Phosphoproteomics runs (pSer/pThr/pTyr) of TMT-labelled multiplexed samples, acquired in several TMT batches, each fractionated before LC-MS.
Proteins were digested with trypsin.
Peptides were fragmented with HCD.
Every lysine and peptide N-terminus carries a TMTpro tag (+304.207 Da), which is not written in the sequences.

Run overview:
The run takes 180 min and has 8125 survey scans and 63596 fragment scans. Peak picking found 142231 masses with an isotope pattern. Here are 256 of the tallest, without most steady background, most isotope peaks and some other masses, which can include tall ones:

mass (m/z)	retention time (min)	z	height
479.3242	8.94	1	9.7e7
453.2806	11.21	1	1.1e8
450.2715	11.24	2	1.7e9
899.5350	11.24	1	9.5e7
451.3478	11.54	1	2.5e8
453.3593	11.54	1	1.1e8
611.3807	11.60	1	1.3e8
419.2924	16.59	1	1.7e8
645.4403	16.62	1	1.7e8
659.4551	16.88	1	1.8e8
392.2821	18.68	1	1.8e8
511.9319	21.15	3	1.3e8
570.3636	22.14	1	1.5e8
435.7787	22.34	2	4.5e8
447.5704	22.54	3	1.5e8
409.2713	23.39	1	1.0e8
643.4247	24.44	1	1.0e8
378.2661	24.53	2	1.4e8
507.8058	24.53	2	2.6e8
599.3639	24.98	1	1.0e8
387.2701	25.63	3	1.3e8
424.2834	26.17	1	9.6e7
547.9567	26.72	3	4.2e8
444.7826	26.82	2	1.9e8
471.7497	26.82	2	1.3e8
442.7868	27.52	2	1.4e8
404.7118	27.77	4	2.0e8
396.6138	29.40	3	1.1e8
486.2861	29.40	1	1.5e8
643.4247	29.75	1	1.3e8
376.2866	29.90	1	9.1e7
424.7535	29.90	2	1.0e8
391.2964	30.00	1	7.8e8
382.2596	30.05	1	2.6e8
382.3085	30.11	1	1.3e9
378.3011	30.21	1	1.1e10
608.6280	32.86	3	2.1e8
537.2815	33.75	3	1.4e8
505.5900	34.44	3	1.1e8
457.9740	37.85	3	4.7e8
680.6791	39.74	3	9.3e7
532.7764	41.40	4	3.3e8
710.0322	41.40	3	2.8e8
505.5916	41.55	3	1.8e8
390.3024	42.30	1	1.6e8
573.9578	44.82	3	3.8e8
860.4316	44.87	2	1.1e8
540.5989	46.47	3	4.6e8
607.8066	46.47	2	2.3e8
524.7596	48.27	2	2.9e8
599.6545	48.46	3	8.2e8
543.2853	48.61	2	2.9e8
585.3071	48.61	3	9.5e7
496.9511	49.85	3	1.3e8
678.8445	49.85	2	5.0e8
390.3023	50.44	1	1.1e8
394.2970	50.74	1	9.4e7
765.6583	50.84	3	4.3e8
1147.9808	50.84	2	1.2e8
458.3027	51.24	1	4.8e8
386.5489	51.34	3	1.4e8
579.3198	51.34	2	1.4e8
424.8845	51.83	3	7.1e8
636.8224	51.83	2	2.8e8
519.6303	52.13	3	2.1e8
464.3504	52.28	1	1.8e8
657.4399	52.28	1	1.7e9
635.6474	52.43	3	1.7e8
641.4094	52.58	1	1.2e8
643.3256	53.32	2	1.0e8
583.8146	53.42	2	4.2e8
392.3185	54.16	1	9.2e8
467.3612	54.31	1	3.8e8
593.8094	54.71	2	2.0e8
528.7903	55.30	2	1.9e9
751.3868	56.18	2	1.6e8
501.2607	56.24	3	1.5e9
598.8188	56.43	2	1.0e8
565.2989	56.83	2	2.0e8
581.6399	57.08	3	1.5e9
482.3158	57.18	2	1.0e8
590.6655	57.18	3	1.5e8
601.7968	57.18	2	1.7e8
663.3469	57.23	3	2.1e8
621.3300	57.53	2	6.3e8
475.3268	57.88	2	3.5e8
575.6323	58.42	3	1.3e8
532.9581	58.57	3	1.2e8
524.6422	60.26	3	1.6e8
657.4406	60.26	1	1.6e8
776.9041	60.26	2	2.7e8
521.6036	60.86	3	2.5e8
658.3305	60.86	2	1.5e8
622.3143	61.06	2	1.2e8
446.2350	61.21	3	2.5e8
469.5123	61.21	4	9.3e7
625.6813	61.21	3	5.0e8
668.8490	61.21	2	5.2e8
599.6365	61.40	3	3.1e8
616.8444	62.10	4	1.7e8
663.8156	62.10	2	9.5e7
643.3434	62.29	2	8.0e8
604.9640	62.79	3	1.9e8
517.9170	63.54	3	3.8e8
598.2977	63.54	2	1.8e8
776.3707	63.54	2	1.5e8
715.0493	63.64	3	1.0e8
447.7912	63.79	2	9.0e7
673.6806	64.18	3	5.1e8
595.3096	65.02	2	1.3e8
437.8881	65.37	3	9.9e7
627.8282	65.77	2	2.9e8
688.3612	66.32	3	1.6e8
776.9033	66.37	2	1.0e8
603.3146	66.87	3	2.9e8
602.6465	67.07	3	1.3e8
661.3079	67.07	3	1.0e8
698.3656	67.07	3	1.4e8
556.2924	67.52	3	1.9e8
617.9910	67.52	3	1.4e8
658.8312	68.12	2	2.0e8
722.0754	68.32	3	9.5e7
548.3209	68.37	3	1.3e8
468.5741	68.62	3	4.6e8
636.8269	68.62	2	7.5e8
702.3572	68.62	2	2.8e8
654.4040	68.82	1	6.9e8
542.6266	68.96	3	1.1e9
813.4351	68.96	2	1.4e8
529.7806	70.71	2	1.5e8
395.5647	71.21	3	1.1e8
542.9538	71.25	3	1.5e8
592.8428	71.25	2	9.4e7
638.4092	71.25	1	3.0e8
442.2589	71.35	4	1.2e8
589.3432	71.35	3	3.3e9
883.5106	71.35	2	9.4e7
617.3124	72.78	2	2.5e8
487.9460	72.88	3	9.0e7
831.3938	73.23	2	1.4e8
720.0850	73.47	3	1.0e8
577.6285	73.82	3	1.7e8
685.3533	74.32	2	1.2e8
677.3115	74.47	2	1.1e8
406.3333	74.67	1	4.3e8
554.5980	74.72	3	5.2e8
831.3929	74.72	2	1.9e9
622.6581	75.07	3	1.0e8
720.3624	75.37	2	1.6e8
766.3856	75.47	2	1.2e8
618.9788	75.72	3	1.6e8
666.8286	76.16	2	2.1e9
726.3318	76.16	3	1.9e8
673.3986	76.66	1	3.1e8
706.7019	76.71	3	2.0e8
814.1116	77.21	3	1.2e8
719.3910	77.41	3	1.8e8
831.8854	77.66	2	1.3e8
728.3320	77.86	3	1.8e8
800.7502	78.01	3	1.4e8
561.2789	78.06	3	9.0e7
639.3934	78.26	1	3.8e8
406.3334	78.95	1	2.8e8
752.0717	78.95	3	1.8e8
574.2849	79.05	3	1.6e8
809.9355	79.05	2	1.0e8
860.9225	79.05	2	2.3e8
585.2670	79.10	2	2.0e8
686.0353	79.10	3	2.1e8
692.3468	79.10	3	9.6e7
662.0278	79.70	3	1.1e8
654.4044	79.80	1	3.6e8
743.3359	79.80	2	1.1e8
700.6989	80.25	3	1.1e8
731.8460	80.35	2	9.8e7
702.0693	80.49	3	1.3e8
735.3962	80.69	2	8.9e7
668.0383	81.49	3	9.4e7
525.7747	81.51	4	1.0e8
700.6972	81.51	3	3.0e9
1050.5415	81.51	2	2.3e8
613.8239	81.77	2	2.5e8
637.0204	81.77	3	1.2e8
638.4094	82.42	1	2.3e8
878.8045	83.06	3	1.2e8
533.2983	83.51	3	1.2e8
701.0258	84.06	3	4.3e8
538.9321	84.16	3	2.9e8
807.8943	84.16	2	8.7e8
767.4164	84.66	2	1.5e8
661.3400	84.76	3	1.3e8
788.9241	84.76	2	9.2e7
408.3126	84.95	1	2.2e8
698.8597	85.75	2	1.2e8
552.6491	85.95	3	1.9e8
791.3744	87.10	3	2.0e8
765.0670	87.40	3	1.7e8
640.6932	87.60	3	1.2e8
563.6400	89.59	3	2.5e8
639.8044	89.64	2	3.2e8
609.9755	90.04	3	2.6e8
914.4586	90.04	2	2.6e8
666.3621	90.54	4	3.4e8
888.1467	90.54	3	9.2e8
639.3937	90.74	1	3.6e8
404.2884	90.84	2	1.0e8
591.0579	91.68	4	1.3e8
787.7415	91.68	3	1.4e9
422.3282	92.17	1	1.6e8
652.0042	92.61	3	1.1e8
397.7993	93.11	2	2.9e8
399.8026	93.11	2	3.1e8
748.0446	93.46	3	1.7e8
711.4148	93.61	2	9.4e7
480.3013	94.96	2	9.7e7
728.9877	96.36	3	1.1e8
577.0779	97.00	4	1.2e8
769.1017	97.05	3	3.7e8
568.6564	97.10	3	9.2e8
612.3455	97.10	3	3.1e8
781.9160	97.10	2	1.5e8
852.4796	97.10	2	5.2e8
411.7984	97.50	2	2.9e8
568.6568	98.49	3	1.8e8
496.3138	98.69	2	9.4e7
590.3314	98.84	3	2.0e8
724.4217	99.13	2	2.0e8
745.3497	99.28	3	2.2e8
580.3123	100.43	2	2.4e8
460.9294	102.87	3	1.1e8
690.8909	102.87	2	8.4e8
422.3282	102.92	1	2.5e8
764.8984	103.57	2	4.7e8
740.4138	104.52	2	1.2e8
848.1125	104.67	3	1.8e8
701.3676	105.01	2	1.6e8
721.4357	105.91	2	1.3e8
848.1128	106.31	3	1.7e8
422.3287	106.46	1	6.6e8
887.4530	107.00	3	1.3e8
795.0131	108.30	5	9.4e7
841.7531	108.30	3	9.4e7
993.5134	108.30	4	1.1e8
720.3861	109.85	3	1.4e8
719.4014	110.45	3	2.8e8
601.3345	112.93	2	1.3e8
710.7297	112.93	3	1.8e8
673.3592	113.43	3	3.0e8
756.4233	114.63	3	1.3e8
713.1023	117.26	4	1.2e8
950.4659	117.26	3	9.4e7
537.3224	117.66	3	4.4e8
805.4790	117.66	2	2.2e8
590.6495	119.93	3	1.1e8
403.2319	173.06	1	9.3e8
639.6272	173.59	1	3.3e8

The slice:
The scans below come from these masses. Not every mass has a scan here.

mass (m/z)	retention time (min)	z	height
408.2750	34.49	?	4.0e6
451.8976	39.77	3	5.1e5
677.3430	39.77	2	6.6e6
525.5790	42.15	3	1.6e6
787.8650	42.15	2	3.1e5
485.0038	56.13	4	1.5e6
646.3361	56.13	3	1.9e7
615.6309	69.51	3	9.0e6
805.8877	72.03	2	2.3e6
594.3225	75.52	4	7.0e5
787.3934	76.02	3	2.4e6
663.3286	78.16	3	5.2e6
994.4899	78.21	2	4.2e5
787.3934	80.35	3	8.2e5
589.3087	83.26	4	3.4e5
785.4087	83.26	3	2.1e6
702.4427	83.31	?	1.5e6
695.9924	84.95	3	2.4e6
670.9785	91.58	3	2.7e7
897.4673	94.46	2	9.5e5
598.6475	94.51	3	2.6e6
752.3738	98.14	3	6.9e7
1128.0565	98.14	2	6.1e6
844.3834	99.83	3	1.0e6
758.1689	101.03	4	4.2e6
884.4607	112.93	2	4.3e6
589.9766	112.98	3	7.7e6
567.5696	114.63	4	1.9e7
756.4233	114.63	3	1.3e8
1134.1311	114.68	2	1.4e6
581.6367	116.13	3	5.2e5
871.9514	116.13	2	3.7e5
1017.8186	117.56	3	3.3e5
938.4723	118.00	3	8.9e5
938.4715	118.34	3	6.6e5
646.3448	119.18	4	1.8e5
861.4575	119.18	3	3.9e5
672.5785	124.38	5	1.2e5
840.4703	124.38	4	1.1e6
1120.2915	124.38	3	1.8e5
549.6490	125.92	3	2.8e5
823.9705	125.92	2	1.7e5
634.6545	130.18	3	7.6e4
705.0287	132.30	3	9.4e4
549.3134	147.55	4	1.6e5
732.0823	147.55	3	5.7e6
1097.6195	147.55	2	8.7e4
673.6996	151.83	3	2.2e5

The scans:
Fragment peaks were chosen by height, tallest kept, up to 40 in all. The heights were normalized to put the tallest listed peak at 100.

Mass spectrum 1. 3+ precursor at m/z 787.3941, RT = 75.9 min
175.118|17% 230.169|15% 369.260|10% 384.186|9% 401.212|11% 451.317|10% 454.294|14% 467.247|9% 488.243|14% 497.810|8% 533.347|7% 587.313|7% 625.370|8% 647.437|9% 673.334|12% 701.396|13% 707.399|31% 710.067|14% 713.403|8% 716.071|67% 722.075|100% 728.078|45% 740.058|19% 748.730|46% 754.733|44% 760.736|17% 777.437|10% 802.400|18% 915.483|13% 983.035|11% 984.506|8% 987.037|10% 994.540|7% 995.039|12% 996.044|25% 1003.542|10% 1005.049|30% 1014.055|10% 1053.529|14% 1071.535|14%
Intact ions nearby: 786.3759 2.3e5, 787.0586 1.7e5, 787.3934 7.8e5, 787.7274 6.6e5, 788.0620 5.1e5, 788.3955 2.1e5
Ions assigned:
ion	m/z
y_1	175.118
y_3	401.212
y_4	488.243
y_5	587.313
y_7	802.400
y_8	915.483
b_1++	369.260
y_3-NH3	384.186
y_9-H3PO4	984.506
y_10-H3PO4	1071.535
b_3-H3PO4++	454.294
b_4-H3PO4++	497.810
parent-H3PO4+++	754.733
Peptide candidates:
- KTS(ph)SVSS(ph)ISQVSPER (prob. 65%)
- KT(ph)SSVSS(ph)ISQVSPER (prob. 20%)
- KTS(ph)SVS(ph)SISQVSPER (prob. 5%)

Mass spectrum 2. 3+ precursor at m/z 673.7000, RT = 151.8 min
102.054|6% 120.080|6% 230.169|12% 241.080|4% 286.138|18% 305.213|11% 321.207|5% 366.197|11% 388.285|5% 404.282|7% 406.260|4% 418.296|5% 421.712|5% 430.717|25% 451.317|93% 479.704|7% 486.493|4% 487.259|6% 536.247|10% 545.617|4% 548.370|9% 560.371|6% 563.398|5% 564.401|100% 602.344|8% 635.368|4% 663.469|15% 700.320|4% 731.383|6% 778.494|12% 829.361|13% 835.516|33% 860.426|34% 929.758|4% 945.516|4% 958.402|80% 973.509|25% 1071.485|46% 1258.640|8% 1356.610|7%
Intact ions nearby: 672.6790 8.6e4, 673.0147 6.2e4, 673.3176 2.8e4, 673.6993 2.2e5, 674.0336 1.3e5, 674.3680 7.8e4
Ions assigned:
ion	m/z
y_1	451.317
y_2	564.401
y_3	663.469
y_4	778.494
y_5	835.516
b_1	404.282
b_3	700.320
b_4	829.361
b_5	958.402
b_6	1071.485
b_9	1356.610
b_3-H3PO4	602.344
b_4-H3PO4	731.383
b_5-H3PO4	860.426
b_6-H3PO4	973.509
b_9-H3PO4	1258.640
int(LGD)	286.138
imm. E	102.054
whole tag	305.213
Peptide candidates:
- VS(ph)EEELLGDVLK (prob. 99%)

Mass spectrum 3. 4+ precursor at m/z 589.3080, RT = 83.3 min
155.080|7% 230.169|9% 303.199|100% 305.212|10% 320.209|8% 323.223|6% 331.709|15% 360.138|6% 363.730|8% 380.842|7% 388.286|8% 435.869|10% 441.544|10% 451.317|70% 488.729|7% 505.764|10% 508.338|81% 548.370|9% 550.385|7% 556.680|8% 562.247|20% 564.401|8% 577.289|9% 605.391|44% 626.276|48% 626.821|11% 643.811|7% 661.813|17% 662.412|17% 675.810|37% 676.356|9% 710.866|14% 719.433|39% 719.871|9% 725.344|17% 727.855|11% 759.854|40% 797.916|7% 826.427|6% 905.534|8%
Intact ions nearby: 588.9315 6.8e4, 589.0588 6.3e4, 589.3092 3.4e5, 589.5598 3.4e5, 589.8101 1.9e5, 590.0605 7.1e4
Ions assigned:
ion	m/z
y_1	451.317
y_2	508.338
y_3	605.391
y_3++	303.199
y_4	662.412
y_4++	331.709
y_5	719.433
y_7	905.534
b_6++	488.729
b_7++	562.247
b_8++	626.276
b_9++	675.810
b_10++	725.344
b_8-H3PO4++	577.289
b_9-H3PO4++	626.821
b_10-H3PO4++	676.356
b_11-H3PO4++	719.871
b_11-H2O++	759.854
b_13-H3PO4++	797.916
b_14-H3PO4++	826.427
int(GP)	155.080
whole tag	305.212
Peptide candidates:
- S(ph)RGSFGM(ox)QVVSVGGPGK (prob. 70%)
- SRGS(ph)FGM(ox)QVVSVGGPGK (prob. 25%)

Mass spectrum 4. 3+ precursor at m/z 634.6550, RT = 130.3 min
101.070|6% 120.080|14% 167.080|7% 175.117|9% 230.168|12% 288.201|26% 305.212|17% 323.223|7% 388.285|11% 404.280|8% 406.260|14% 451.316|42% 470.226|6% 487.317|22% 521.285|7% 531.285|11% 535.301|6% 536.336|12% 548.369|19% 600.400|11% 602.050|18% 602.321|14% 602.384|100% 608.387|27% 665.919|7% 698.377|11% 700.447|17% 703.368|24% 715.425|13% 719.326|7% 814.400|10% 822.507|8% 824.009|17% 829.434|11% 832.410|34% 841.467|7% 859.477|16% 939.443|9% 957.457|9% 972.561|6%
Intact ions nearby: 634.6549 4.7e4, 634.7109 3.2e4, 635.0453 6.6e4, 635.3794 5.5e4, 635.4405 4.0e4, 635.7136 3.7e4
Ions assigned:
ion	m/z
y_1	175.117
y_2	288.201
y_4	531.285
y_5	602.321
y_6	703.368
y_7	832.410
b_3	698.377
b_6	957.457
y_7-H2O	814.400
b_2-H3PO4	487.317
b_3-H3PO4	600.400
b_4-H3PO4	715.425
b_6-H3PO4	859.477
b_6-H2O	939.443
b_7-H3PO4	972.561
imm. Q	101.070
whole tag	305.212
Peptide candidates:
- S(ph)LLDSGLETAQDLR (prob. 95%)

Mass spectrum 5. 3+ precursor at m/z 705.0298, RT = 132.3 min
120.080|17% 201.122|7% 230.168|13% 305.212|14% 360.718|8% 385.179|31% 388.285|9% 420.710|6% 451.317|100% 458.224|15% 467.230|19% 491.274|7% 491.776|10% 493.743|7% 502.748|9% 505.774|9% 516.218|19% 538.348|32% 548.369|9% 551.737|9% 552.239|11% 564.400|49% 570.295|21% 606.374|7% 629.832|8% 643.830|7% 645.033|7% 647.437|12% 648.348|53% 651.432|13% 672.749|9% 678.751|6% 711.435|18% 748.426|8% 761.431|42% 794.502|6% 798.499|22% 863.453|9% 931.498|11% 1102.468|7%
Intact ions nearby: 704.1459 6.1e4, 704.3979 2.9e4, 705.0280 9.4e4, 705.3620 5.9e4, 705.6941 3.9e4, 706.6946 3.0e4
Ions assigned:
ion	m/z
y_1	451.317
y_2	564.400
y_3	711.435
b_3	648.348
b_4	761.431
y_3-CH4SO	647.437
y_4-CH4SO	794.502
b_6-H3PO4	931.498
imm. F	120.080
whole tag	305.212
Peptide candidates:
- DIDITS(ph)PEFM(ox)IK (prob. 95%)
- DIDIT(ph)SPEFM(ox)IK (prob. 5%)

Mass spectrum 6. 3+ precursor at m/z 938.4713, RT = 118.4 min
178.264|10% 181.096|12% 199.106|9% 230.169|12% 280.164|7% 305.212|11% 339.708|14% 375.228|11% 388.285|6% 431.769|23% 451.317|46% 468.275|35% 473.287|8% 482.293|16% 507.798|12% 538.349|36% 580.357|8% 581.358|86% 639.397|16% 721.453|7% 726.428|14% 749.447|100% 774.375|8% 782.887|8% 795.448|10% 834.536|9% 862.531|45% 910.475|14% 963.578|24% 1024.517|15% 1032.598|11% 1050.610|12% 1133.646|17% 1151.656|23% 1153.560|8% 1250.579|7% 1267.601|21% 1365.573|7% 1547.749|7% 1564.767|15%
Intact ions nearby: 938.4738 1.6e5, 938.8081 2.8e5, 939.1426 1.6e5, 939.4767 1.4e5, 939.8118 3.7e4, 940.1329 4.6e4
Ions assigned:
ion	m/z
y_1	451.317
y_2	538.349
y_3	639.397
y_4	726.428
y_9	1365.573
b_1	468.275
b_2	581.358
b_4	749.447
b_5	862.531
b_6	963.578
b_7	1050.610
b_8	1151.656
y_5-H3PO4	795.448
y_6-H3PO4	910.475
y_7-H3PO4	1024.517
y_8-H3PO4	1153.560
y_9-H3PO4	1267.601
y_12-H3PO4	1564.767
y_12-H3PO4++	782.887
b_7-H2O	1032.598
b_8-H2O	1133.646
a_4	721.453
a_5	834.536
int(TP-H2O)	181.096
int(TP)	199.106
whole tag	305.212
Peptide candidates:
- YLPAITSTPTVNENDS(ph)STSK (prob. 95%)

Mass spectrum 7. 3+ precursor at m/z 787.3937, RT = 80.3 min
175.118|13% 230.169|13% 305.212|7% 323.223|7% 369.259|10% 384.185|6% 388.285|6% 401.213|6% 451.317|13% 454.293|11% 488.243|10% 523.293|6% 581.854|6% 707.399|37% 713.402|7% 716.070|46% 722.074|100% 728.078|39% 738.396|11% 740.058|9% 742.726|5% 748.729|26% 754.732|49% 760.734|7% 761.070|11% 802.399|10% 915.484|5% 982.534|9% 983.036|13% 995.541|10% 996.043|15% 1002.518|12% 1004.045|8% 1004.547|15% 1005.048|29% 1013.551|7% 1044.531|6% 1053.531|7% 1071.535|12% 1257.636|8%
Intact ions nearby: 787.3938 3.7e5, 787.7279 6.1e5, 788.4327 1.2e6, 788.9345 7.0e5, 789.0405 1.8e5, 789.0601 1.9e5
Ions assigned:
ion	m/z
y_1	175.118
y_3	401.213
y_4	488.243
y_7	802.399
y_8	915.484
y_9	1002.518
b_1++	369.259
y_3-NH3	384.185
y_10-H3PO4	1071.535
y_12-H3PO4	1257.636
b_3-H3PO4++	454.293
b_14-H3PO4++	1044.531
parent-H3PO4+++	754.732
whole tag	305.212
Peptide candidates:
- KTS(ph)SVS(ph)SISQVSPER (prob. 75%)
- KT(ph)SSVS(ph)SISQVSPER (prob. 15%)
- KTS(ph)S(ph)VSSISQVSPER (prob. 5%)

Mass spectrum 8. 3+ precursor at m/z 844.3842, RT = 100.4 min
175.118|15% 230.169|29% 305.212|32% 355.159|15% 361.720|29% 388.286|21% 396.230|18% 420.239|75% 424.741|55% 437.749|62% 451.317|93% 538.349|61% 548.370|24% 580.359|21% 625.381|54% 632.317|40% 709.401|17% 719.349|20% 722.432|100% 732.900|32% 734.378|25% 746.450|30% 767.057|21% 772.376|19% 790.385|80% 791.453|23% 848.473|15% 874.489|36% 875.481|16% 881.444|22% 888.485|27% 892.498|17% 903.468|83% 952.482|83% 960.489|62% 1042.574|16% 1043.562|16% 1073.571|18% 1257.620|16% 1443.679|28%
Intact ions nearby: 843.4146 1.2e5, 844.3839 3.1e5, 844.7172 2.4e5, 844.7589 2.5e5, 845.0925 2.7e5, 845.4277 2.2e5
Ions assigned:
ion	m/z
y_1	451.317
y_2	538.349
y_3	625.381
y_4	722.432
y_4++	361.720
b_1	420.239
b_3	632.317
b_4	719.349
b_5	790.385
b_6	903.468
b_7	960.489
b_8	1073.571
y_5-H3PO4	791.453
y_5-H3PO4++	396.230
y_6-H3PO4	892.498
b_5-H2O	772.376
b_10-H3PO4	1257.620
b_12-H3PO4	1443.679
whole tag	305.212
Peptide candidates:
- DPDSALGIS(ph)DGETS(ph)PSSK (prob. 95%)

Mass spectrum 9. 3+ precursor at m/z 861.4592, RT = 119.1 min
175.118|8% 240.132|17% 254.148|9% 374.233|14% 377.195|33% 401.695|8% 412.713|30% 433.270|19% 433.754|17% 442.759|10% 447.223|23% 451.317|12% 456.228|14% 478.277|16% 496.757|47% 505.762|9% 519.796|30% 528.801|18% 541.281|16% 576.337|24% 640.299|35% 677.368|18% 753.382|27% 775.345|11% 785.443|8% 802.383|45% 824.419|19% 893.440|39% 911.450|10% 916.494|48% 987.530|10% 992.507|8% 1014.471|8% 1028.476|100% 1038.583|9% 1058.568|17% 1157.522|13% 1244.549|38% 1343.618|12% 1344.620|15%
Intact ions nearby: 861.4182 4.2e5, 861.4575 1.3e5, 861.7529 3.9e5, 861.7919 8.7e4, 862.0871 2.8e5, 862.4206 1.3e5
Ions assigned:
ion	m/z
y_1	175.118
y_7	775.345
y_10	1014.471
b_1	433.270
b_5	785.443
y_7-H3PO4	677.368
y_10-H3PO4	916.494
y_11-H3PO4	987.530
y_12-H3PO4	1058.568
b_8-H2O	1038.583
Peptide candidates:
- QPPASVATLASVAAPAAPPAS(ph)APR (prob. 75%)
- something else (prob. 25%)

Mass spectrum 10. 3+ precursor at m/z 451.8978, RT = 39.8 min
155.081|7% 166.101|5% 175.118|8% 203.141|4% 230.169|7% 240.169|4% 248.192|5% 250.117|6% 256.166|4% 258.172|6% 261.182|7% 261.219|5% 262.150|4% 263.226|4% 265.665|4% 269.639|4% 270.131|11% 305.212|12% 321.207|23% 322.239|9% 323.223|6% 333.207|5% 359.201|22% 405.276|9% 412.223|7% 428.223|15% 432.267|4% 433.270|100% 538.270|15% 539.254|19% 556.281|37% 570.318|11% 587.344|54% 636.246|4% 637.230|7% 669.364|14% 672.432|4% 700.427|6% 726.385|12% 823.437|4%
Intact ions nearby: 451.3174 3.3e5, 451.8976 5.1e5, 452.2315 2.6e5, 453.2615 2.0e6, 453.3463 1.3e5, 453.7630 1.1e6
Ions assigned:
ion	m/z
y_1	175.118
y_2	262.150
y_3	359.201
b_1	433.270
b_3	587.344
b_4	700.427
y_4-H3PO4	428.223
y_5-H3PO4	556.281
y_5-H2O	636.246
y_5-NH3	637.230
y_6-H3PO4	669.364
y_7-H3PO4	726.385
y_8-H3PO4	823.437
y_8-H3PO4++	412.223
b_3-NH3	570.318
a_1	405.276
a_4	672.432
int(PG)	155.081
whole tag	305.212
Peptide candidates:
- QPGIQS(ph)PSR (prob. 98%)

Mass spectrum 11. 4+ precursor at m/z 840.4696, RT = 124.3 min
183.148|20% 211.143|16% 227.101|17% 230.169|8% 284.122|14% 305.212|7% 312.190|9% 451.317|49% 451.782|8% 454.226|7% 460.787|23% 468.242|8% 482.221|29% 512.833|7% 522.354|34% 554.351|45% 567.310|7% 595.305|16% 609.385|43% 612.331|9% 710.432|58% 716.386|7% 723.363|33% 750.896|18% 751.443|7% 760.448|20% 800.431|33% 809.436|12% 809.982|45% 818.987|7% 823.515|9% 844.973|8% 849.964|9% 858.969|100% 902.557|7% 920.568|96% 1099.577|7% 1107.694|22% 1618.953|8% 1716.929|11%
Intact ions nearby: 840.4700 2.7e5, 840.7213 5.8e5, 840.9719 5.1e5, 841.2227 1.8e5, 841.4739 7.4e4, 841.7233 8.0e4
Ions assigned:
ion	m/z
y_1	451.317
y_2	522.354
y_3	609.385
y_4	710.432
y_5	823.515
y_6	920.568
y_6++	460.787
b_4++	512.833
b_7++	716.386
b_9++	809.436
b_10	1716.929
b_10++	858.969
b_15++	1099.577
y_6-H2O	902.557
y_6-H2O++	451.782
b_5-H3PO4	1107.694
b_5-H3PO4++	554.351
b_8-H2O++	750.896
b_9-H3PO4++	760.448
b_9-H2O++	800.431
b_10-H3PO4	1618.953
b_10-H3PO4++	809.982
b_10-H2O++	849.964
int(PL-CO)	183.148
int(PL)	211.143
int(PE)	227.101
int(GPE)	284.122
int(PLT)	312.190
int(PELQ)	468.242
int(PTGPE)	482.221
int(PTGPEL)	595.305
whole tag	305.212
Peptide candidates:
- SSIKT(ph)PESVVPTGPELQPLTSAK (prob. 90%)

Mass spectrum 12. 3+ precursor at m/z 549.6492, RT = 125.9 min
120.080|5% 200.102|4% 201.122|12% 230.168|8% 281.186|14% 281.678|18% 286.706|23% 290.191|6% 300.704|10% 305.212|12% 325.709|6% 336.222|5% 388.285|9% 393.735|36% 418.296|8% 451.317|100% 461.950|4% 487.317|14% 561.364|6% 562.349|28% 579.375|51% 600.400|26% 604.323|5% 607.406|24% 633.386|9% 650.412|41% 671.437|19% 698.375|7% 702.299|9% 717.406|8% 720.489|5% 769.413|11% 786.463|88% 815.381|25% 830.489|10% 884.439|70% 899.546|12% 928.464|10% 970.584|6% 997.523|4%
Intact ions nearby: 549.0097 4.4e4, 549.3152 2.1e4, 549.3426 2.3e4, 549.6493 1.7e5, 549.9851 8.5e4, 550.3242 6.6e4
Ions assigned:
ion	m/z
y_1	451.317
y_2	579.375
y_2++	290.191
y_3	650.412
y_3++	325.709
b_1	418.296
b_3	698.375
b_4	769.413
b_5	884.439
b_6	997.523
y_2-H2O	561.364
y_2-NH3	562.349
y_2-NH3++	281.678
y_3-NH3	633.386
b_2-H3PO4	487.317
b_3-H3PO4	600.400
b_4-H3PO4	671.437
b_5-H3PO4	786.463
b_6-H3PO4	899.546
b_7-H3PO4	970.584
int(AQ)	200.102
whole tag	305.212
Peptide candidates:
- IS(ph)LADIAQK (prob. 99%)

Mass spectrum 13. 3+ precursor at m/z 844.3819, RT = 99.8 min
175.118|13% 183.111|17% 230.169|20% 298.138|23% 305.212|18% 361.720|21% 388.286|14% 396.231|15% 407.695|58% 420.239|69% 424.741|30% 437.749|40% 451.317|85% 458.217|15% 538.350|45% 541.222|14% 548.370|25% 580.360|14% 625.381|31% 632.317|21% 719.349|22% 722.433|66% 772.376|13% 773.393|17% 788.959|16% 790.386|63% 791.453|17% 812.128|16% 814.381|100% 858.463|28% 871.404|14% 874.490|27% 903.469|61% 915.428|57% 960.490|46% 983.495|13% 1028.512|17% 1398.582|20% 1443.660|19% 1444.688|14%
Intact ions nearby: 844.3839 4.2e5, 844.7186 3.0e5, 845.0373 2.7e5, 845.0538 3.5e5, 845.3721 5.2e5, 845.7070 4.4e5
The same precursor as scan 8. Shared peaks include that scan's b_5, b_6, b_7, y_1, y_2, y_3, y_4 and y_4++.
Ions assigned:
ion	m/z
y_1	451.317
y_2	538.350
y_3	625.381
y_4	722.433
y_4++	361.720
b_1	420.239
b_3	632.317
b_4	719.349
b_5	790.386
b_6	903.469
b_7	960.490
y_5-H3PO4	791.453
y_5-H3PO4++	396.231
b_5-H2O	772.376
whole tag	305.212
Peptide candidates:
- DPDSALGIS(ph)DGETS(ph)PSSK (prob. 70%)
- DPDSALGISDGET(ph)S(ph)PSSK (prob. 20%)

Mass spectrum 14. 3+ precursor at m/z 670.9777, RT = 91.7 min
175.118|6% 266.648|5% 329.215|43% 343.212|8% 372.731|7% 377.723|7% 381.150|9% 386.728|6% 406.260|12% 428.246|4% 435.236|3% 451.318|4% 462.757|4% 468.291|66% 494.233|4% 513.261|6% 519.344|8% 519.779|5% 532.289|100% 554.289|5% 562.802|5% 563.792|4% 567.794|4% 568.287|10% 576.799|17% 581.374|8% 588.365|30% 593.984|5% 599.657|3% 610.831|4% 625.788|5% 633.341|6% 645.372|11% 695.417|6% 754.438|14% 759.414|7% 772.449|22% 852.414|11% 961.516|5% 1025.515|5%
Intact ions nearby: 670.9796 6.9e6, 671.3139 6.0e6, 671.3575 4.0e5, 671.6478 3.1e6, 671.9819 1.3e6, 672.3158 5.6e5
Ions assigned:
ion	m/z
y_1	175.118
y_3	435.236
y_4	532.289
y_4++	266.648
y_5	645.372
y_6	759.414
b_1	406.260
b_2	519.344
y_4-CH4SO	468.291
y_5-CH4SO	581.374
y_6-CH4SO	695.417
b_3-H3PO4	588.365
b_5-H3PO4	772.449
b_5-H2O	852.414
Peptide candidates:
- TIS(ph)PSTS(ph)NNIPLM(ox)R (prob. 80%)
- TIS(ph)PST(ph)SNNIPLM(ox)R (prob. 15%)

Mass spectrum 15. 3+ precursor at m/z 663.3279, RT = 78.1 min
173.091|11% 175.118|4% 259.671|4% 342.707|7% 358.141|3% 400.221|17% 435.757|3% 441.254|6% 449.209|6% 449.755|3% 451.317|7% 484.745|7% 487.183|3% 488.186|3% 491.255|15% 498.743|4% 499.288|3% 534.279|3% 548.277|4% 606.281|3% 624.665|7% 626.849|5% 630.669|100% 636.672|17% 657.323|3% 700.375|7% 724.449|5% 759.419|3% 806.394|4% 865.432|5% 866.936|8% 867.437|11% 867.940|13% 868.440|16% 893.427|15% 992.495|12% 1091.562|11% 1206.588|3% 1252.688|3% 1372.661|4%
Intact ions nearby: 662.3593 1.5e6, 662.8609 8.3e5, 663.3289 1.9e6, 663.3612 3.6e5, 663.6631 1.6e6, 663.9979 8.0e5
Ions assigned:
ion	m/z
y_1	175.118
y_4	491.255
y_5	606.281
y_7	806.394
y_8	893.427
y_9	992.495
y_10	1091.562
y_11	1206.588
b_2++	259.671
b_5++	449.209
b_6++	498.743
b_7++	548.277
y_13-H3PO4	1372.661
b_4-H3PO4++	342.707
b_5-H3PO4++	400.221
b_6-H3PO4++	449.755
b_7-H3PO4++	499.288
b_11-H3PO4++	700.375
parent-H3PO4+++	630.669
parent-H2O+++	657.323
Peptide candidates:
- GRPS(ph)DVVSSIDNTTR (prob. 98%)

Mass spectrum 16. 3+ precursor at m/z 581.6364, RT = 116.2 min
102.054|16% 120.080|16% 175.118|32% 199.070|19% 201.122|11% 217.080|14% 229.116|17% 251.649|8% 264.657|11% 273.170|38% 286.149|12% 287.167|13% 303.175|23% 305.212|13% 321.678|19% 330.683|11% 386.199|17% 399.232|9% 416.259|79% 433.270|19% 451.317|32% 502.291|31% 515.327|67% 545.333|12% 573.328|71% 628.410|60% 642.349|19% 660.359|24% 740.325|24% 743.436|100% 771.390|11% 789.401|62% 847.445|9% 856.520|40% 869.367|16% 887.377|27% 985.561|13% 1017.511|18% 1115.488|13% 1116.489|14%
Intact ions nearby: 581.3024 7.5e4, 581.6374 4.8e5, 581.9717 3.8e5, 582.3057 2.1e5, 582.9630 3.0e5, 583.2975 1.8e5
Ions assigned:
ion	m/z
y_1	175.118
y_2	303.175
y_3	416.259
y_4	515.327
y_5	628.410
y_6	743.436
y_7	856.520
y_8	985.561
b_1	433.270
b_5	887.377
b_7	1115.488
y_2-NH3	286.149
y_3-NH3	399.232
b_2-H3PO4	502.291
b_3-H3PO4	573.328
b_4-H3PO4	660.359
b_4-H2O	740.325
b_5-H3PO4	789.401
b_5-H2O	869.367
b_7-H3PO4	1017.511
int(SE-H2O)	199.070
int(LD-CO)	201.122
int(SE)	217.080
int(LD)	229.116
imm. E	102.054
whole tag	305.212
b_7 isotope	1116.489
Peptide candidates:
- QS(ph)ASELDLVLQR (prob. 99%)

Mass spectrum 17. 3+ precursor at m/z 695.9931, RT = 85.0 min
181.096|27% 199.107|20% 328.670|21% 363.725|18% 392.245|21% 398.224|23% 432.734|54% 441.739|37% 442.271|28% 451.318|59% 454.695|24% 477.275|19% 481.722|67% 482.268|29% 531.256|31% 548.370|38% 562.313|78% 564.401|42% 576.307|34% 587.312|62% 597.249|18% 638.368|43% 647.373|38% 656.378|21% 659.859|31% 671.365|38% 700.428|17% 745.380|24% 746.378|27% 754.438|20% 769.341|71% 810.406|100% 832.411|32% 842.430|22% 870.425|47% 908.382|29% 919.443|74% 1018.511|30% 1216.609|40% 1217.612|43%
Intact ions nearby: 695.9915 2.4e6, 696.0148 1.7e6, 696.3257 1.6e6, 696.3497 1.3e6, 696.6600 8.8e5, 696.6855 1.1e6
Ions assigned:
ion	m/z
y_5	587.312
y_8	908.382
y_8++	454.695
b_1	442.271
y_6-H3PO4++	328.670
y_8-H3PO4	810.406
b_6-H3PO4++	398.224
b_7-H3PO4++	441.739
b_7-H2O++	481.722
b_8-H2O++	531.256
Peptide candidates:
- HLGGS(ph)GSVVPGS(ph)PSLDR (prob. 65%)
- HLGGSGS(ph)VVPGS(ph)PSLDR (prob. 15%)
- something else (prob. 20%)

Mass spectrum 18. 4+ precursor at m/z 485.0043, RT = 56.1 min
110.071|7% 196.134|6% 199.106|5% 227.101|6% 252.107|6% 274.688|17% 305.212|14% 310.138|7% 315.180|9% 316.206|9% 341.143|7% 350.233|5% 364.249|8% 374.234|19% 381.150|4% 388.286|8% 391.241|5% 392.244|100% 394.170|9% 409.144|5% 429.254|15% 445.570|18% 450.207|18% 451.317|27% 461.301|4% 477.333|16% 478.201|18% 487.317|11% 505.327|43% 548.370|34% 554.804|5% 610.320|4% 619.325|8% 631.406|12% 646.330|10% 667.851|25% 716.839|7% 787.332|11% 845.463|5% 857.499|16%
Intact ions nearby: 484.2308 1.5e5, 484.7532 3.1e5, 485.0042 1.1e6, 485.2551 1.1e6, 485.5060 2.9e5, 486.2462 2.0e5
Ions assigned:
ion	m/z
y_1	451.317
y_2	548.370
y_2++	274.688
y_9++	716.839
b_1	392.244
b_2	505.327
b_5	845.463
y_3-H3PO4	631.406
y_3-H3PO4++	316.206
y_5-H3PO4	857.499
y_5-H3PO4++	429.254
y_7-H3PO4++	554.804
y_8-H3PO4++	619.325
y_9-H3PO4++	667.851
b_2-H2O	487.317
b_9-H3PO4++	646.330
a_1	364.249
a_2	477.333
int(PE-CO)	199.106
int(PE)	227.101
int(NH)	252.107
int(PEN)	341.143
int(ENH)	381.150
int(PENH)	478.201
imm. H	110.071
whole tag	305.212
Peptide candidates:
- SIPENHPET(ph)PK (prob. 99%)

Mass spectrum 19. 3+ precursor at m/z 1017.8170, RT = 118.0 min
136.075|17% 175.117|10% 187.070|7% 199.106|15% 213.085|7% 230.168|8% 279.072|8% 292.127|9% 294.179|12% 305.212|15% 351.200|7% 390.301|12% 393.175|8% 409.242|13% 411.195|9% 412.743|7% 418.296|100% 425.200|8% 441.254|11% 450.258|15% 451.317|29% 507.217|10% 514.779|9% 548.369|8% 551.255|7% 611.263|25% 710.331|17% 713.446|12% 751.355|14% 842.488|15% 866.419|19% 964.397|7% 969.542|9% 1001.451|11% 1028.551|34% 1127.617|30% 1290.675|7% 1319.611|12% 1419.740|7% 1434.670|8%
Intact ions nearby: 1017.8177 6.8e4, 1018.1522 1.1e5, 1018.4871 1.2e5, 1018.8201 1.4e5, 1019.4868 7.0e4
Ions assigned:
ion	m/z
y_4	507.217
y_9	964.397
b_1	418.296
b_4	713.446
b_5	842.488
b_7	1028.551
b_8	1127.617
b_9	1290.675
y_2-H3PO4	199.106
y_2-H2O	279.072
y_4-H3PO4	409.242
y_9-H3PO4	866.419
y_16-H3PO4	1434.670
a_1	390.301
int(EG)	187.070
int(YQ)	292.127
int(YQT)	393.175
int(PGAGQ)	411.195
int(PPTE)	425.200
int(PPTEGE)	611.263
imm. Y	136.075
whole tag	305.212
Peptide candidates:
- LPPTEGEVYQTPGAGQGTPESSGPLT(ph)P (prob. 85%)
- something else (prob. 15%)

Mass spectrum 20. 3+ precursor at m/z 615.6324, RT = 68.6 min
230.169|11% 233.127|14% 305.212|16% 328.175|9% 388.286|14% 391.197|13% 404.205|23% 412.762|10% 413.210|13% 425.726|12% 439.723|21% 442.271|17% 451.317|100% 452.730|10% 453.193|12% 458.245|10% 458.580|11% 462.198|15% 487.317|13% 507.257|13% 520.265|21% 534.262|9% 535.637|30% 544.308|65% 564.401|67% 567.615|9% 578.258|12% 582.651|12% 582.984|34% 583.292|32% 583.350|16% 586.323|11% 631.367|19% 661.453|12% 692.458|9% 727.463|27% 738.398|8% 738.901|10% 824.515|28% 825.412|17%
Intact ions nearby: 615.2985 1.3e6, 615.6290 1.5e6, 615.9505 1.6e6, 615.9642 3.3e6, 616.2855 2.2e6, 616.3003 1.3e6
Ions assigned:
ion	m/z
y_1	451.317
y_2	564.401
y_3	727.463
y_4	824.515
y_4++	412.762
b_1	442.271
b_3	586.323
b_4-H3PO4++	328.175
b_6-H3PO4++	462.198
whole tag	305.212
Peptide candidates:
- HSGS(ph)TS(ph)PYLK (prob. 75%)
- HSGS(ph)T(ph)SPYLK (prob. 10%)
- HS(ph)GSTS(ph)PYLK (prob. 5%)

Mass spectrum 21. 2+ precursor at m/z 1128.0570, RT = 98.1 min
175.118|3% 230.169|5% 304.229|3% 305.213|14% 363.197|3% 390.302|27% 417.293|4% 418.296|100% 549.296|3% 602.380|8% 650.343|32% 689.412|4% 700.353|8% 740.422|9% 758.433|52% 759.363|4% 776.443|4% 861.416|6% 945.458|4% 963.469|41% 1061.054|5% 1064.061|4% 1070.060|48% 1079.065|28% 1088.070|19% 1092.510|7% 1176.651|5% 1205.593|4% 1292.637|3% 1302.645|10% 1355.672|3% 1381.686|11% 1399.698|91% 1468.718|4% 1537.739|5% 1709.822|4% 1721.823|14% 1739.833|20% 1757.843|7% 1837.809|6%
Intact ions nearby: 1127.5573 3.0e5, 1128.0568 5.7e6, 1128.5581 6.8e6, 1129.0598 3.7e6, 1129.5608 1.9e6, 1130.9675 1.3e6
Ions assigned:
ion	m/z
y_1	175.118
y_3	363.197
y_5	549.296
y_6	650.343
y_9	963.469
y_10	1092.510
y_11	1205.593
y_12	1302.645
y_13	1399.698
y_13++	700.353
y_17	1837.809
b_1	418.296
b_3	602.380
b_4	689.412
b_9	1292.637
y_9-H2O	945.458
y_13-H2O	1381.686
y_14-H3PO4	1468.718
y_17-H3PO4	1739.833
b_5-H3PO4	758.433
a_1	390.302
parent-H3PO4++	1079.065
whole tag	305.213
Peptide candidates:
- LPSSS(ph)PPLEPTDTSVTSR (prob. 99%)

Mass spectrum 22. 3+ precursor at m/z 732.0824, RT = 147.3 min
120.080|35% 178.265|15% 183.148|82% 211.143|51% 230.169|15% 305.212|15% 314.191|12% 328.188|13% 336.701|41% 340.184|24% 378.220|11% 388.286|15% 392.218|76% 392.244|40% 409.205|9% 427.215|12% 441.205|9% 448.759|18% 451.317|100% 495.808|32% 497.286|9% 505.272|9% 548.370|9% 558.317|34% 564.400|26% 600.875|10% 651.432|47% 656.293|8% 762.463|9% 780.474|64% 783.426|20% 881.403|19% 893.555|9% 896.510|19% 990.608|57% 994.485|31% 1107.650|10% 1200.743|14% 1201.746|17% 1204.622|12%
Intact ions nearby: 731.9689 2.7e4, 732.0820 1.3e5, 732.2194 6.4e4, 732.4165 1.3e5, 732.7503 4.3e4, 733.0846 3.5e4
Ions assigned:
ion	m/z
y_1	451.317
y_2	564.400
y_3	651.432
y_4	780.474
y_5	893.555
y_6	990.608
y_6++	495.808
y_8	1200.743
y_8++	600.875
b_1	392.244
b_3	656.293
b_5	881.403
b_6	994.485
b_8	1204.622
y_4-H2O	762.463
b_3-H3PO4	558.317
b_5-H3PO4	783.426
b_6-H3PO4	896.510
int(LP-CO)	183.148
int(LP)	211.143
int(PIE)	340.184
int(PIES)	427.215
whole tag	305.212
y_8 isotope	1201.746
Peptide candidates:
- SPS(ph)PQLPLPIESIK (prob. 98%)

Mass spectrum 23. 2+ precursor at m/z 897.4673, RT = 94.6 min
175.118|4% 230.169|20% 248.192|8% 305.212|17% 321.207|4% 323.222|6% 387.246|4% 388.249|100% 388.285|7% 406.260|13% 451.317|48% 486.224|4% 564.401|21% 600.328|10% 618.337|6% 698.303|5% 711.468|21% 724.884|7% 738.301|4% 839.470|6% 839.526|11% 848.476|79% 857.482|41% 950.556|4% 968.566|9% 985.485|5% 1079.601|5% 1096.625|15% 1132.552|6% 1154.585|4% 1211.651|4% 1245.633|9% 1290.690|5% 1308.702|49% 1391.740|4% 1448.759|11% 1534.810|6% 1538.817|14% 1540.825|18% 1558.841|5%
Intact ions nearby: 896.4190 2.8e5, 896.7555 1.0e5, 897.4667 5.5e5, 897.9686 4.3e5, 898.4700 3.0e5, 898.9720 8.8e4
Ions assigned:
ion	m/z
y_1	451.317
y_2	564.401
y_3	711.468
y_4	839.526
y_5	968.566
y_6	1096.625
y_7	1211.651
y_8	1308.702
b_1	486.224
b_3	698.303
y_5-H2O	950.556
y_6-NH3	1079.601
y_8-H2O	1290.690
b_3-H3PO4	600.328
b_6-H3PO4	985.485
b_7-H3PO4	1132.552
b_8-H3PO4	1245.633
parent-H3PO4++	848.476
whole tag	305.212
Peptide candidates:
- T(ph)PDQEQFLK (prob. 99%)

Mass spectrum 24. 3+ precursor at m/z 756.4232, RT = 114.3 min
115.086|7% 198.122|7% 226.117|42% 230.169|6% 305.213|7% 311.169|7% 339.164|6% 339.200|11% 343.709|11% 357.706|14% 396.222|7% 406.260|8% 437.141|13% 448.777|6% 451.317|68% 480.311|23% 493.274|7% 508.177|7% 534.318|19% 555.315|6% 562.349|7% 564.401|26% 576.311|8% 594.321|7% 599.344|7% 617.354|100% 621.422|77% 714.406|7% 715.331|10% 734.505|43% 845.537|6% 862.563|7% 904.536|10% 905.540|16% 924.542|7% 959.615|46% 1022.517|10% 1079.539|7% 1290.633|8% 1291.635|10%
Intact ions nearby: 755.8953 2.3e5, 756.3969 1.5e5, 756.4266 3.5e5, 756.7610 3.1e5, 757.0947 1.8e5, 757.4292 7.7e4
Ions assigned:
ion	m/z
y_1	451.317
y_2	564.401
y_3	621.422
y_4	734.505
y_5	862.563
y_6	959.615
y_6++	480.311
b_1	406.260
b_2	534.318
b_3	715.331
b_6	1022.517
b_7	1079.539
y_5-NH3	845.537
b_3-H3PO4	617.354
b_4-H3PO4	714.406
b_6-H3PO4	924.542
b_9-H2O	1290.633
int(PQ-CO)	198.122
int(PQ)	226.117
int(PQL)	339.200
int(PLGQ)	396.222
int(PPLGQ)	493.274
int(PPLGQT)	594.321
whole tag	305.213
b_9-H2O isotope	1291.635
Peptide candidates:
- TQT(ph)PPLGQTPQLGLK (prob. 99%)

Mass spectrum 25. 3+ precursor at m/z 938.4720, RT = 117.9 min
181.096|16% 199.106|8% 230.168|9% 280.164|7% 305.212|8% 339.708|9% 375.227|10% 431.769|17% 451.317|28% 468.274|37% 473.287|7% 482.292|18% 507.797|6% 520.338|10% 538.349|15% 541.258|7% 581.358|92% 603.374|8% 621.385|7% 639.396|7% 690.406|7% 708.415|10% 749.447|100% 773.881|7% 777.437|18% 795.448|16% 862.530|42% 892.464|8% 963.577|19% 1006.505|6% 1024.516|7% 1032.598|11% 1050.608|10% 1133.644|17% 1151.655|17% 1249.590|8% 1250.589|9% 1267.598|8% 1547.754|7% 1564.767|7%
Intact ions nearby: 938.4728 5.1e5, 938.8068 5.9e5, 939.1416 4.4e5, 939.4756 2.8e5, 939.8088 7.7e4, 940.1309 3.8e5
The same precursor as scan 6. A modification may sit on another residue here, which would move the fragments between the two sites. Recurring here: that scan's b_4, b_5, b_6, b_7, b_8, y_1, y_2 and y_3.
Ions assigned:
ion	m/z
y_1	451.317
y_2	538.349
y_3	639.396
b_1	468.274
b_2	581.358
b_4	749.447
b_5	862.530
b_6	963.577
b_7	1050.608
b_8	1151.655
y_2-H2O	520.338
y_3-H2O	621.385
y_4-H3PO4	708.415
y_5-H3PO4	795.448
y_7-H3PO4	1024.516
y_9-H3PO4	1267.598
y_12-H3PO4	1564.767
b_7-H2O	1032.598
b_8-H2O	1133.644
int(TP-H2O)	181.096
int(TP)	199.106
int(PTVNE)	541.258
whole tag	305.212
Peptide candidates:
- YLPAITSTPTVNENDSS(ph)TSK (prob. 75%)
- YLPAITSTPTVNENDS(ph)STSK (prob. 10%)
- YLPAITSTPTVNENDSST(ph)SK (prob. 10%)

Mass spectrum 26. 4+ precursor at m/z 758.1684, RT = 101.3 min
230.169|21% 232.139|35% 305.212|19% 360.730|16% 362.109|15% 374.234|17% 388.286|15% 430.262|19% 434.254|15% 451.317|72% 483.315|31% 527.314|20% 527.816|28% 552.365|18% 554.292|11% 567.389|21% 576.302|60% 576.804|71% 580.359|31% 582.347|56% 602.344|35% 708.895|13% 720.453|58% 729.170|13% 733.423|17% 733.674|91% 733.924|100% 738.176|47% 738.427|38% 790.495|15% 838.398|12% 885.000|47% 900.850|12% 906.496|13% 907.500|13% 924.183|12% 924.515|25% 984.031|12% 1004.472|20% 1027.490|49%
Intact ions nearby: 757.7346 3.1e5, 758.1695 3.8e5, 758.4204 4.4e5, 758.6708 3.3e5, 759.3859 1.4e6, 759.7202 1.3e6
Ions assigned:
ion	m/z
y_2	232.139
y_9	1027.490
y_13++	885.000
b_3++	483.315
y_15-H3PO4++	984.031
b_5-H3PO4++	582.347
parent-H3PO4++++	733.674
whole tag	305.212
parent-H3PO4++++ isotope	733.924
Peptide candidates:
- KLDES(ph)PVLKPEFIGHDGR (prob. 30%)
- something else (prob. 70%)

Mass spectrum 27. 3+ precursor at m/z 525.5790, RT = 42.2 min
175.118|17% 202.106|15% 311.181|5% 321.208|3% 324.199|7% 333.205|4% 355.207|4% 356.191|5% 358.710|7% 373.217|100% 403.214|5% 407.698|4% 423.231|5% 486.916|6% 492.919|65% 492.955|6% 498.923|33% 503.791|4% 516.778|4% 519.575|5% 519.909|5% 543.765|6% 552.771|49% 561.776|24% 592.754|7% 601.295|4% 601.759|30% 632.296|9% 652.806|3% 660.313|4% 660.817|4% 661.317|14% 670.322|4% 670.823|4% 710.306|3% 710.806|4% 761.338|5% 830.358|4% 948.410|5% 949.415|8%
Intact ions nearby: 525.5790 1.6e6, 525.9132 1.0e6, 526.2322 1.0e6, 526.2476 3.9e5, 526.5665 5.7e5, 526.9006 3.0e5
Ions assigned:
ion	m/z
y_1	175.118
y_3	373.217
y_6	632.296
y_7	761.338
b_2++	324.199
b_3++	407.698
b_7++	601.759
y_3-H2O	355.207
y_3-NH3	356.191
y_8-H3PO4	830.358
b_3-H3PO4++	358.710
b_4-H3PO4++	423.231
b_7-H3PO4++	552.771
b_7-H2O++	592.754
b_8-H3PO4++	601.295
parent-H3PO4+++	492.919
parent-H2O+++	519.575
parent-H2O+++ isotope	519.909
Peptide candidates:
- WRS(ph)EGSDPTR (prob. 99%)

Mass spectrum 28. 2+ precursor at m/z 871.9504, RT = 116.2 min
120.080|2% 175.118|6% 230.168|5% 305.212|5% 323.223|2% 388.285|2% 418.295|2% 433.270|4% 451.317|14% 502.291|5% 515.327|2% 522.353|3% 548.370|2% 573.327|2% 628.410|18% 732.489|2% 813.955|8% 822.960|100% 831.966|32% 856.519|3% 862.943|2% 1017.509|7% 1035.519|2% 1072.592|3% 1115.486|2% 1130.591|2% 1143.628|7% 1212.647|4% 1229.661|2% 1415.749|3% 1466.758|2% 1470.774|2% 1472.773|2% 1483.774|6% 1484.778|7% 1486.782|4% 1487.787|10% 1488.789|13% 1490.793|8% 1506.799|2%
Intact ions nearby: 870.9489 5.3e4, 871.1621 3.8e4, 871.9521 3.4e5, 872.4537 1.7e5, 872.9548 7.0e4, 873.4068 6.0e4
The same neutral mass as scan 16, at another charge and at about the same time. Recurring here: scan 16's b_1, b_7, y_1, y_4, y_5 and y_7.
Ions assigned:
ion	m/z
y_1	175.118
y_4	515.327
y_5	628.410
y_7	856.519
y_9	1072.592
y_10	1143.628
b_1	433.270
b_7	1115.486
y_11-H3PO4	1212.647
b_2-H3PO4	502.291
b_3-H3PO4	573.327
b_7-H3PO4	1017.509
b_8-H3PO4	1130.591
b_9-H3PO4	1229.661
parent-H3PO4++	822.960
parent-H2O++	862.943
whole tag	305.212
Peptide candidates:
- QS(ph)ASELDLVLQR (prob. 99%)

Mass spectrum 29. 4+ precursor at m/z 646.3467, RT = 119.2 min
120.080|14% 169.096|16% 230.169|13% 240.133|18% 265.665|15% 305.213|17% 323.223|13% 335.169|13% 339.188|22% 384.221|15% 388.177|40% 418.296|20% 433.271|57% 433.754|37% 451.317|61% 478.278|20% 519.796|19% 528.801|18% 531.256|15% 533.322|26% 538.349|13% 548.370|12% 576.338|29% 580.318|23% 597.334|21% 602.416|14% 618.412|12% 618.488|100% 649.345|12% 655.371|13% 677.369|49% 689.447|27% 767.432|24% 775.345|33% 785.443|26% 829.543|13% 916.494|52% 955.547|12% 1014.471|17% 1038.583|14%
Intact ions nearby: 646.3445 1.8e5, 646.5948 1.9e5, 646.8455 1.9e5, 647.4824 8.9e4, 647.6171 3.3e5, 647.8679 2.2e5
Ions assigned:
ion	m/z
y_7	775.345
y_7++	388.177
y_10	1014.471
b_1	433.271
b_5	785.443
b_7	955.547
y_6-H3PO4	580.318
y_7-H3PO4	677.369
y_7-H3PO4++	339.188
y_10-H3PO4	916.494
b_5-H2O	767.432
b_8-H2O	1038.583
int(AAP)	240.133
whole tag	305.213
Peptide candidates:
- QPPASVATLASVAAPAAPPAS(ph)APR (prob. 65%)
- something else (prob. 35%)

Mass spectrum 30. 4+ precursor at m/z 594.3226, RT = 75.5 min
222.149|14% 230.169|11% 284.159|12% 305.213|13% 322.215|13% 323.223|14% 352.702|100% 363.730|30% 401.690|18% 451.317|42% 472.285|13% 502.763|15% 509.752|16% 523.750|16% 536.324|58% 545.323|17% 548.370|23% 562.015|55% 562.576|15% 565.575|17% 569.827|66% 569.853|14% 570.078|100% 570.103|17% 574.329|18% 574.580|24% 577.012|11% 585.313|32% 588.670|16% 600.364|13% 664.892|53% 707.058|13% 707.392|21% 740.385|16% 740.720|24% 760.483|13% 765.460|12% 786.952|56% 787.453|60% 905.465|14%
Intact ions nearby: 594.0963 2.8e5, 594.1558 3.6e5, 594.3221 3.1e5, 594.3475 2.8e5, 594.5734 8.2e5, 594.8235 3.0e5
Ions assigned: nothing assigned
Peptide candidates: not identified

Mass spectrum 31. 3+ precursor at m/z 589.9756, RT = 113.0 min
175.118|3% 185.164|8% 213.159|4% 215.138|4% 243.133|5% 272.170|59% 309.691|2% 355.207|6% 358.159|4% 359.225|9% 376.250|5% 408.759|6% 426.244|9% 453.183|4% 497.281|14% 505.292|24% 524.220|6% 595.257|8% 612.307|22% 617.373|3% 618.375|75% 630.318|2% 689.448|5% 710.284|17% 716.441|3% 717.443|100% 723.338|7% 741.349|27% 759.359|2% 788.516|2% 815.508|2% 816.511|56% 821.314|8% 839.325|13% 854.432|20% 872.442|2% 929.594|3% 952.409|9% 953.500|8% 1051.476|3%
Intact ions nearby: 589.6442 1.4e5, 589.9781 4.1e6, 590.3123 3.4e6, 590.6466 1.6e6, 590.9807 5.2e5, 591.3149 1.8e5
Ions assigned:
ion	m/z
y_1	175.118
y_2	272.170
y_3	453.183
y_4	524.220
y_5	595.257
y_6	710.284
y_7	839.325
y_8	952.409
y_9	1051.476
b_1	376.250
b_2	505.292
b_3	618.375
b_4	717.443
b_5	816.511
b_6	929.594
y_3-H3PO4	355.207
y_4-H3PO4	426.244
y_5-H3PO4	497.281
y_6-H3PO4	612.307
y_7-H3PO4	741.349
y_7-H2O	821.314
y_8-H3PO4	854.432
y_9-H3PO4	953.500
a_4	689.448
a_5	788.516
int(LV-CO)	185.164
int(LV)	213.159
int(EL-CO)	215.138
int(EL)	243.133
int(IED)	358.159
Peptide candidates:
- AELVVIEDAAT(ph)PR (prob. 99%)

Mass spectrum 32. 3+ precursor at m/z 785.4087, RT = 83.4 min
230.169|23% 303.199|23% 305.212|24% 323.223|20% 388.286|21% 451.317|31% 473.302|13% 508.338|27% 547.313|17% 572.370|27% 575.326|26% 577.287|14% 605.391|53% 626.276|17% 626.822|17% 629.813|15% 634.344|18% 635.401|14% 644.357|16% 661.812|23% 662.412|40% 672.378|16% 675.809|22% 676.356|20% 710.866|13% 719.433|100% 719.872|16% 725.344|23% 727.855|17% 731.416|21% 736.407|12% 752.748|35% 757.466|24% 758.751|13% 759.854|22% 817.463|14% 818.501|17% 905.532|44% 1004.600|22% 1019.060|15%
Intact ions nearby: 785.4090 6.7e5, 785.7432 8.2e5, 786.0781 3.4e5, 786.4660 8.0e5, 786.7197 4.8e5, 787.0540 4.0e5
Ions assigned:
ion	m/z
y_1	451.317
y_2	508.338
y_3	605.391
y_3++	303.199
y_4	662.412
y_5	719.433
y_6	818.501
y_7	905.532
y_8	1004.600
b_8++	626.276
b_9++	675.809
b_10++	725.344
b_8-H3PO4++	577.287
b_9-H3PO4++	626.822
b_10-H3PO4++	676.356
b_11-H3PO4++	719.872
b_11-H2O++	759.854
parent-H3PO4+++	752.748
whole tag	305.212
Peptide candidates:
- S(ph)RGSFGM(ox)QVVSVGGPGK (prob. 55%)
- SRGS(ph)FGM(ox)QVVSVGGPGK (prob. 35%)

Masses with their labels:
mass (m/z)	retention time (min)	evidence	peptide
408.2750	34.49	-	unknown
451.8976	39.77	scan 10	QPGIQS(ph)PSR
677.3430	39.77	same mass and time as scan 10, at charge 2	QPGIQS(ph)PSR
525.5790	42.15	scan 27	WRS(ph)EGSDPTR
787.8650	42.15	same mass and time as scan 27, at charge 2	WRS(ph)EGSDPTR
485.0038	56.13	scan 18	SIPENHPET(ph)PK
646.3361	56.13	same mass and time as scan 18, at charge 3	SIPENHPET(ph)PK
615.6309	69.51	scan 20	HSGS(ph)TS(ph)PYLK (site uncertain)
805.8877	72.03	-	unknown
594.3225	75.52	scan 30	unknown
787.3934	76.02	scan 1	KTS(ph)SVSS(ph)ISQVSPER (site uncertain)
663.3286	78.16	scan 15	GRPS(ph)DVVSSIDNTTR
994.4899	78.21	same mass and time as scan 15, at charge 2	GRPS(ph)DVVSSIDNTTR
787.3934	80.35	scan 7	KTS(ph)SVS(ph)SISQVSPER (site uncertain)
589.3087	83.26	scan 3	S(ph)RGSFGM(ox)QVVSVGGPGK (site uncertain)
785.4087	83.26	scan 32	S(ph)RGSFGM(ox)QVVSVGGPGK (site uncertain)
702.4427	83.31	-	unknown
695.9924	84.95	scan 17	HLGGS(ph)GSVVPGS(ph)PSLDR (uncertain)
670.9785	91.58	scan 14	TIS(ph)PSTS(ph)NNIPLM(ox)R (site uncertain)
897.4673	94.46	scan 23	T(ph)PDQEQFLK
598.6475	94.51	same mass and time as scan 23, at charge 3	T(ph)PDQEQFLK
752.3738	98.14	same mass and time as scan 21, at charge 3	LPSSS(ph)PPLEPTDTSVTSR
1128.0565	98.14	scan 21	LPSSS(ph)PPLEPTDTSVTSR
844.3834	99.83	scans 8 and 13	DPDSALGIS(ph)DGETS(ph)PSSK
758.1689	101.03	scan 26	KLDES(ph)PVLKPEFIGHDGR (only a guess)
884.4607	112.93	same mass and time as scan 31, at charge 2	AELVVIEDAAT(ph)PR
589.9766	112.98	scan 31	AELVVIEDAAT(ph)PR
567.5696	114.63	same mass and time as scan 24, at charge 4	TQT(ph)PPLGQTPQLGLK
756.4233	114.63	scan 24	TQT(ph)PPLGQTPQLGLK
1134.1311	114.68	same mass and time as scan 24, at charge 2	TQT(ph)PPLGQTPQLGLK
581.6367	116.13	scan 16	QS(ph)ASELDLVLQR
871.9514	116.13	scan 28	QS(ph)ASELDLVLQR
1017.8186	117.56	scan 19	LPPTEGEVYQTPGAGQGTPESSGPLT(ph)P
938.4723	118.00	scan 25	YLPAITSTPTVNENDSS(ph)TSK (site uncertain)
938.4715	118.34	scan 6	YLPAITSTPTVNENDS(ph)STSK
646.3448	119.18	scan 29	QPPASVATLASVAAPAAPPAS(ph)APR (uncertain)
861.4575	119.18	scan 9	QPPASVATLASVAAPAAPPAS(ph)APR (uncertain)
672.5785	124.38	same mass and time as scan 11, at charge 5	SSIKT(ph)PESVVPTGPELQPLTSAK
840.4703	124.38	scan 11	SSIKT(ph)PESVVPTGPELQPLTSAK
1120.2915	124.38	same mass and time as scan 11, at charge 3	SSIKT(ph)PESVVPTGPELQPLTSAK
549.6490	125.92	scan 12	IS(ph)LADIAQK
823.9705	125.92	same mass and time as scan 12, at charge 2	IS(ph)LADIAQK
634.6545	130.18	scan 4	S(ph)LLDSGLETAQDLR
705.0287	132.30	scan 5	DIDITS(ph)PEFM(ox)IK (site uncertain)
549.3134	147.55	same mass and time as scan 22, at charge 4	SPS(ph)PQLPLPIESIK
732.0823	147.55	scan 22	SPS(ph)PQLPLPIESIK
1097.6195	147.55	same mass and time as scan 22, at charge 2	SPS(ph)PQLPLPIESIK
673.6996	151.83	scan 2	VS(ph)EEELLGDVLK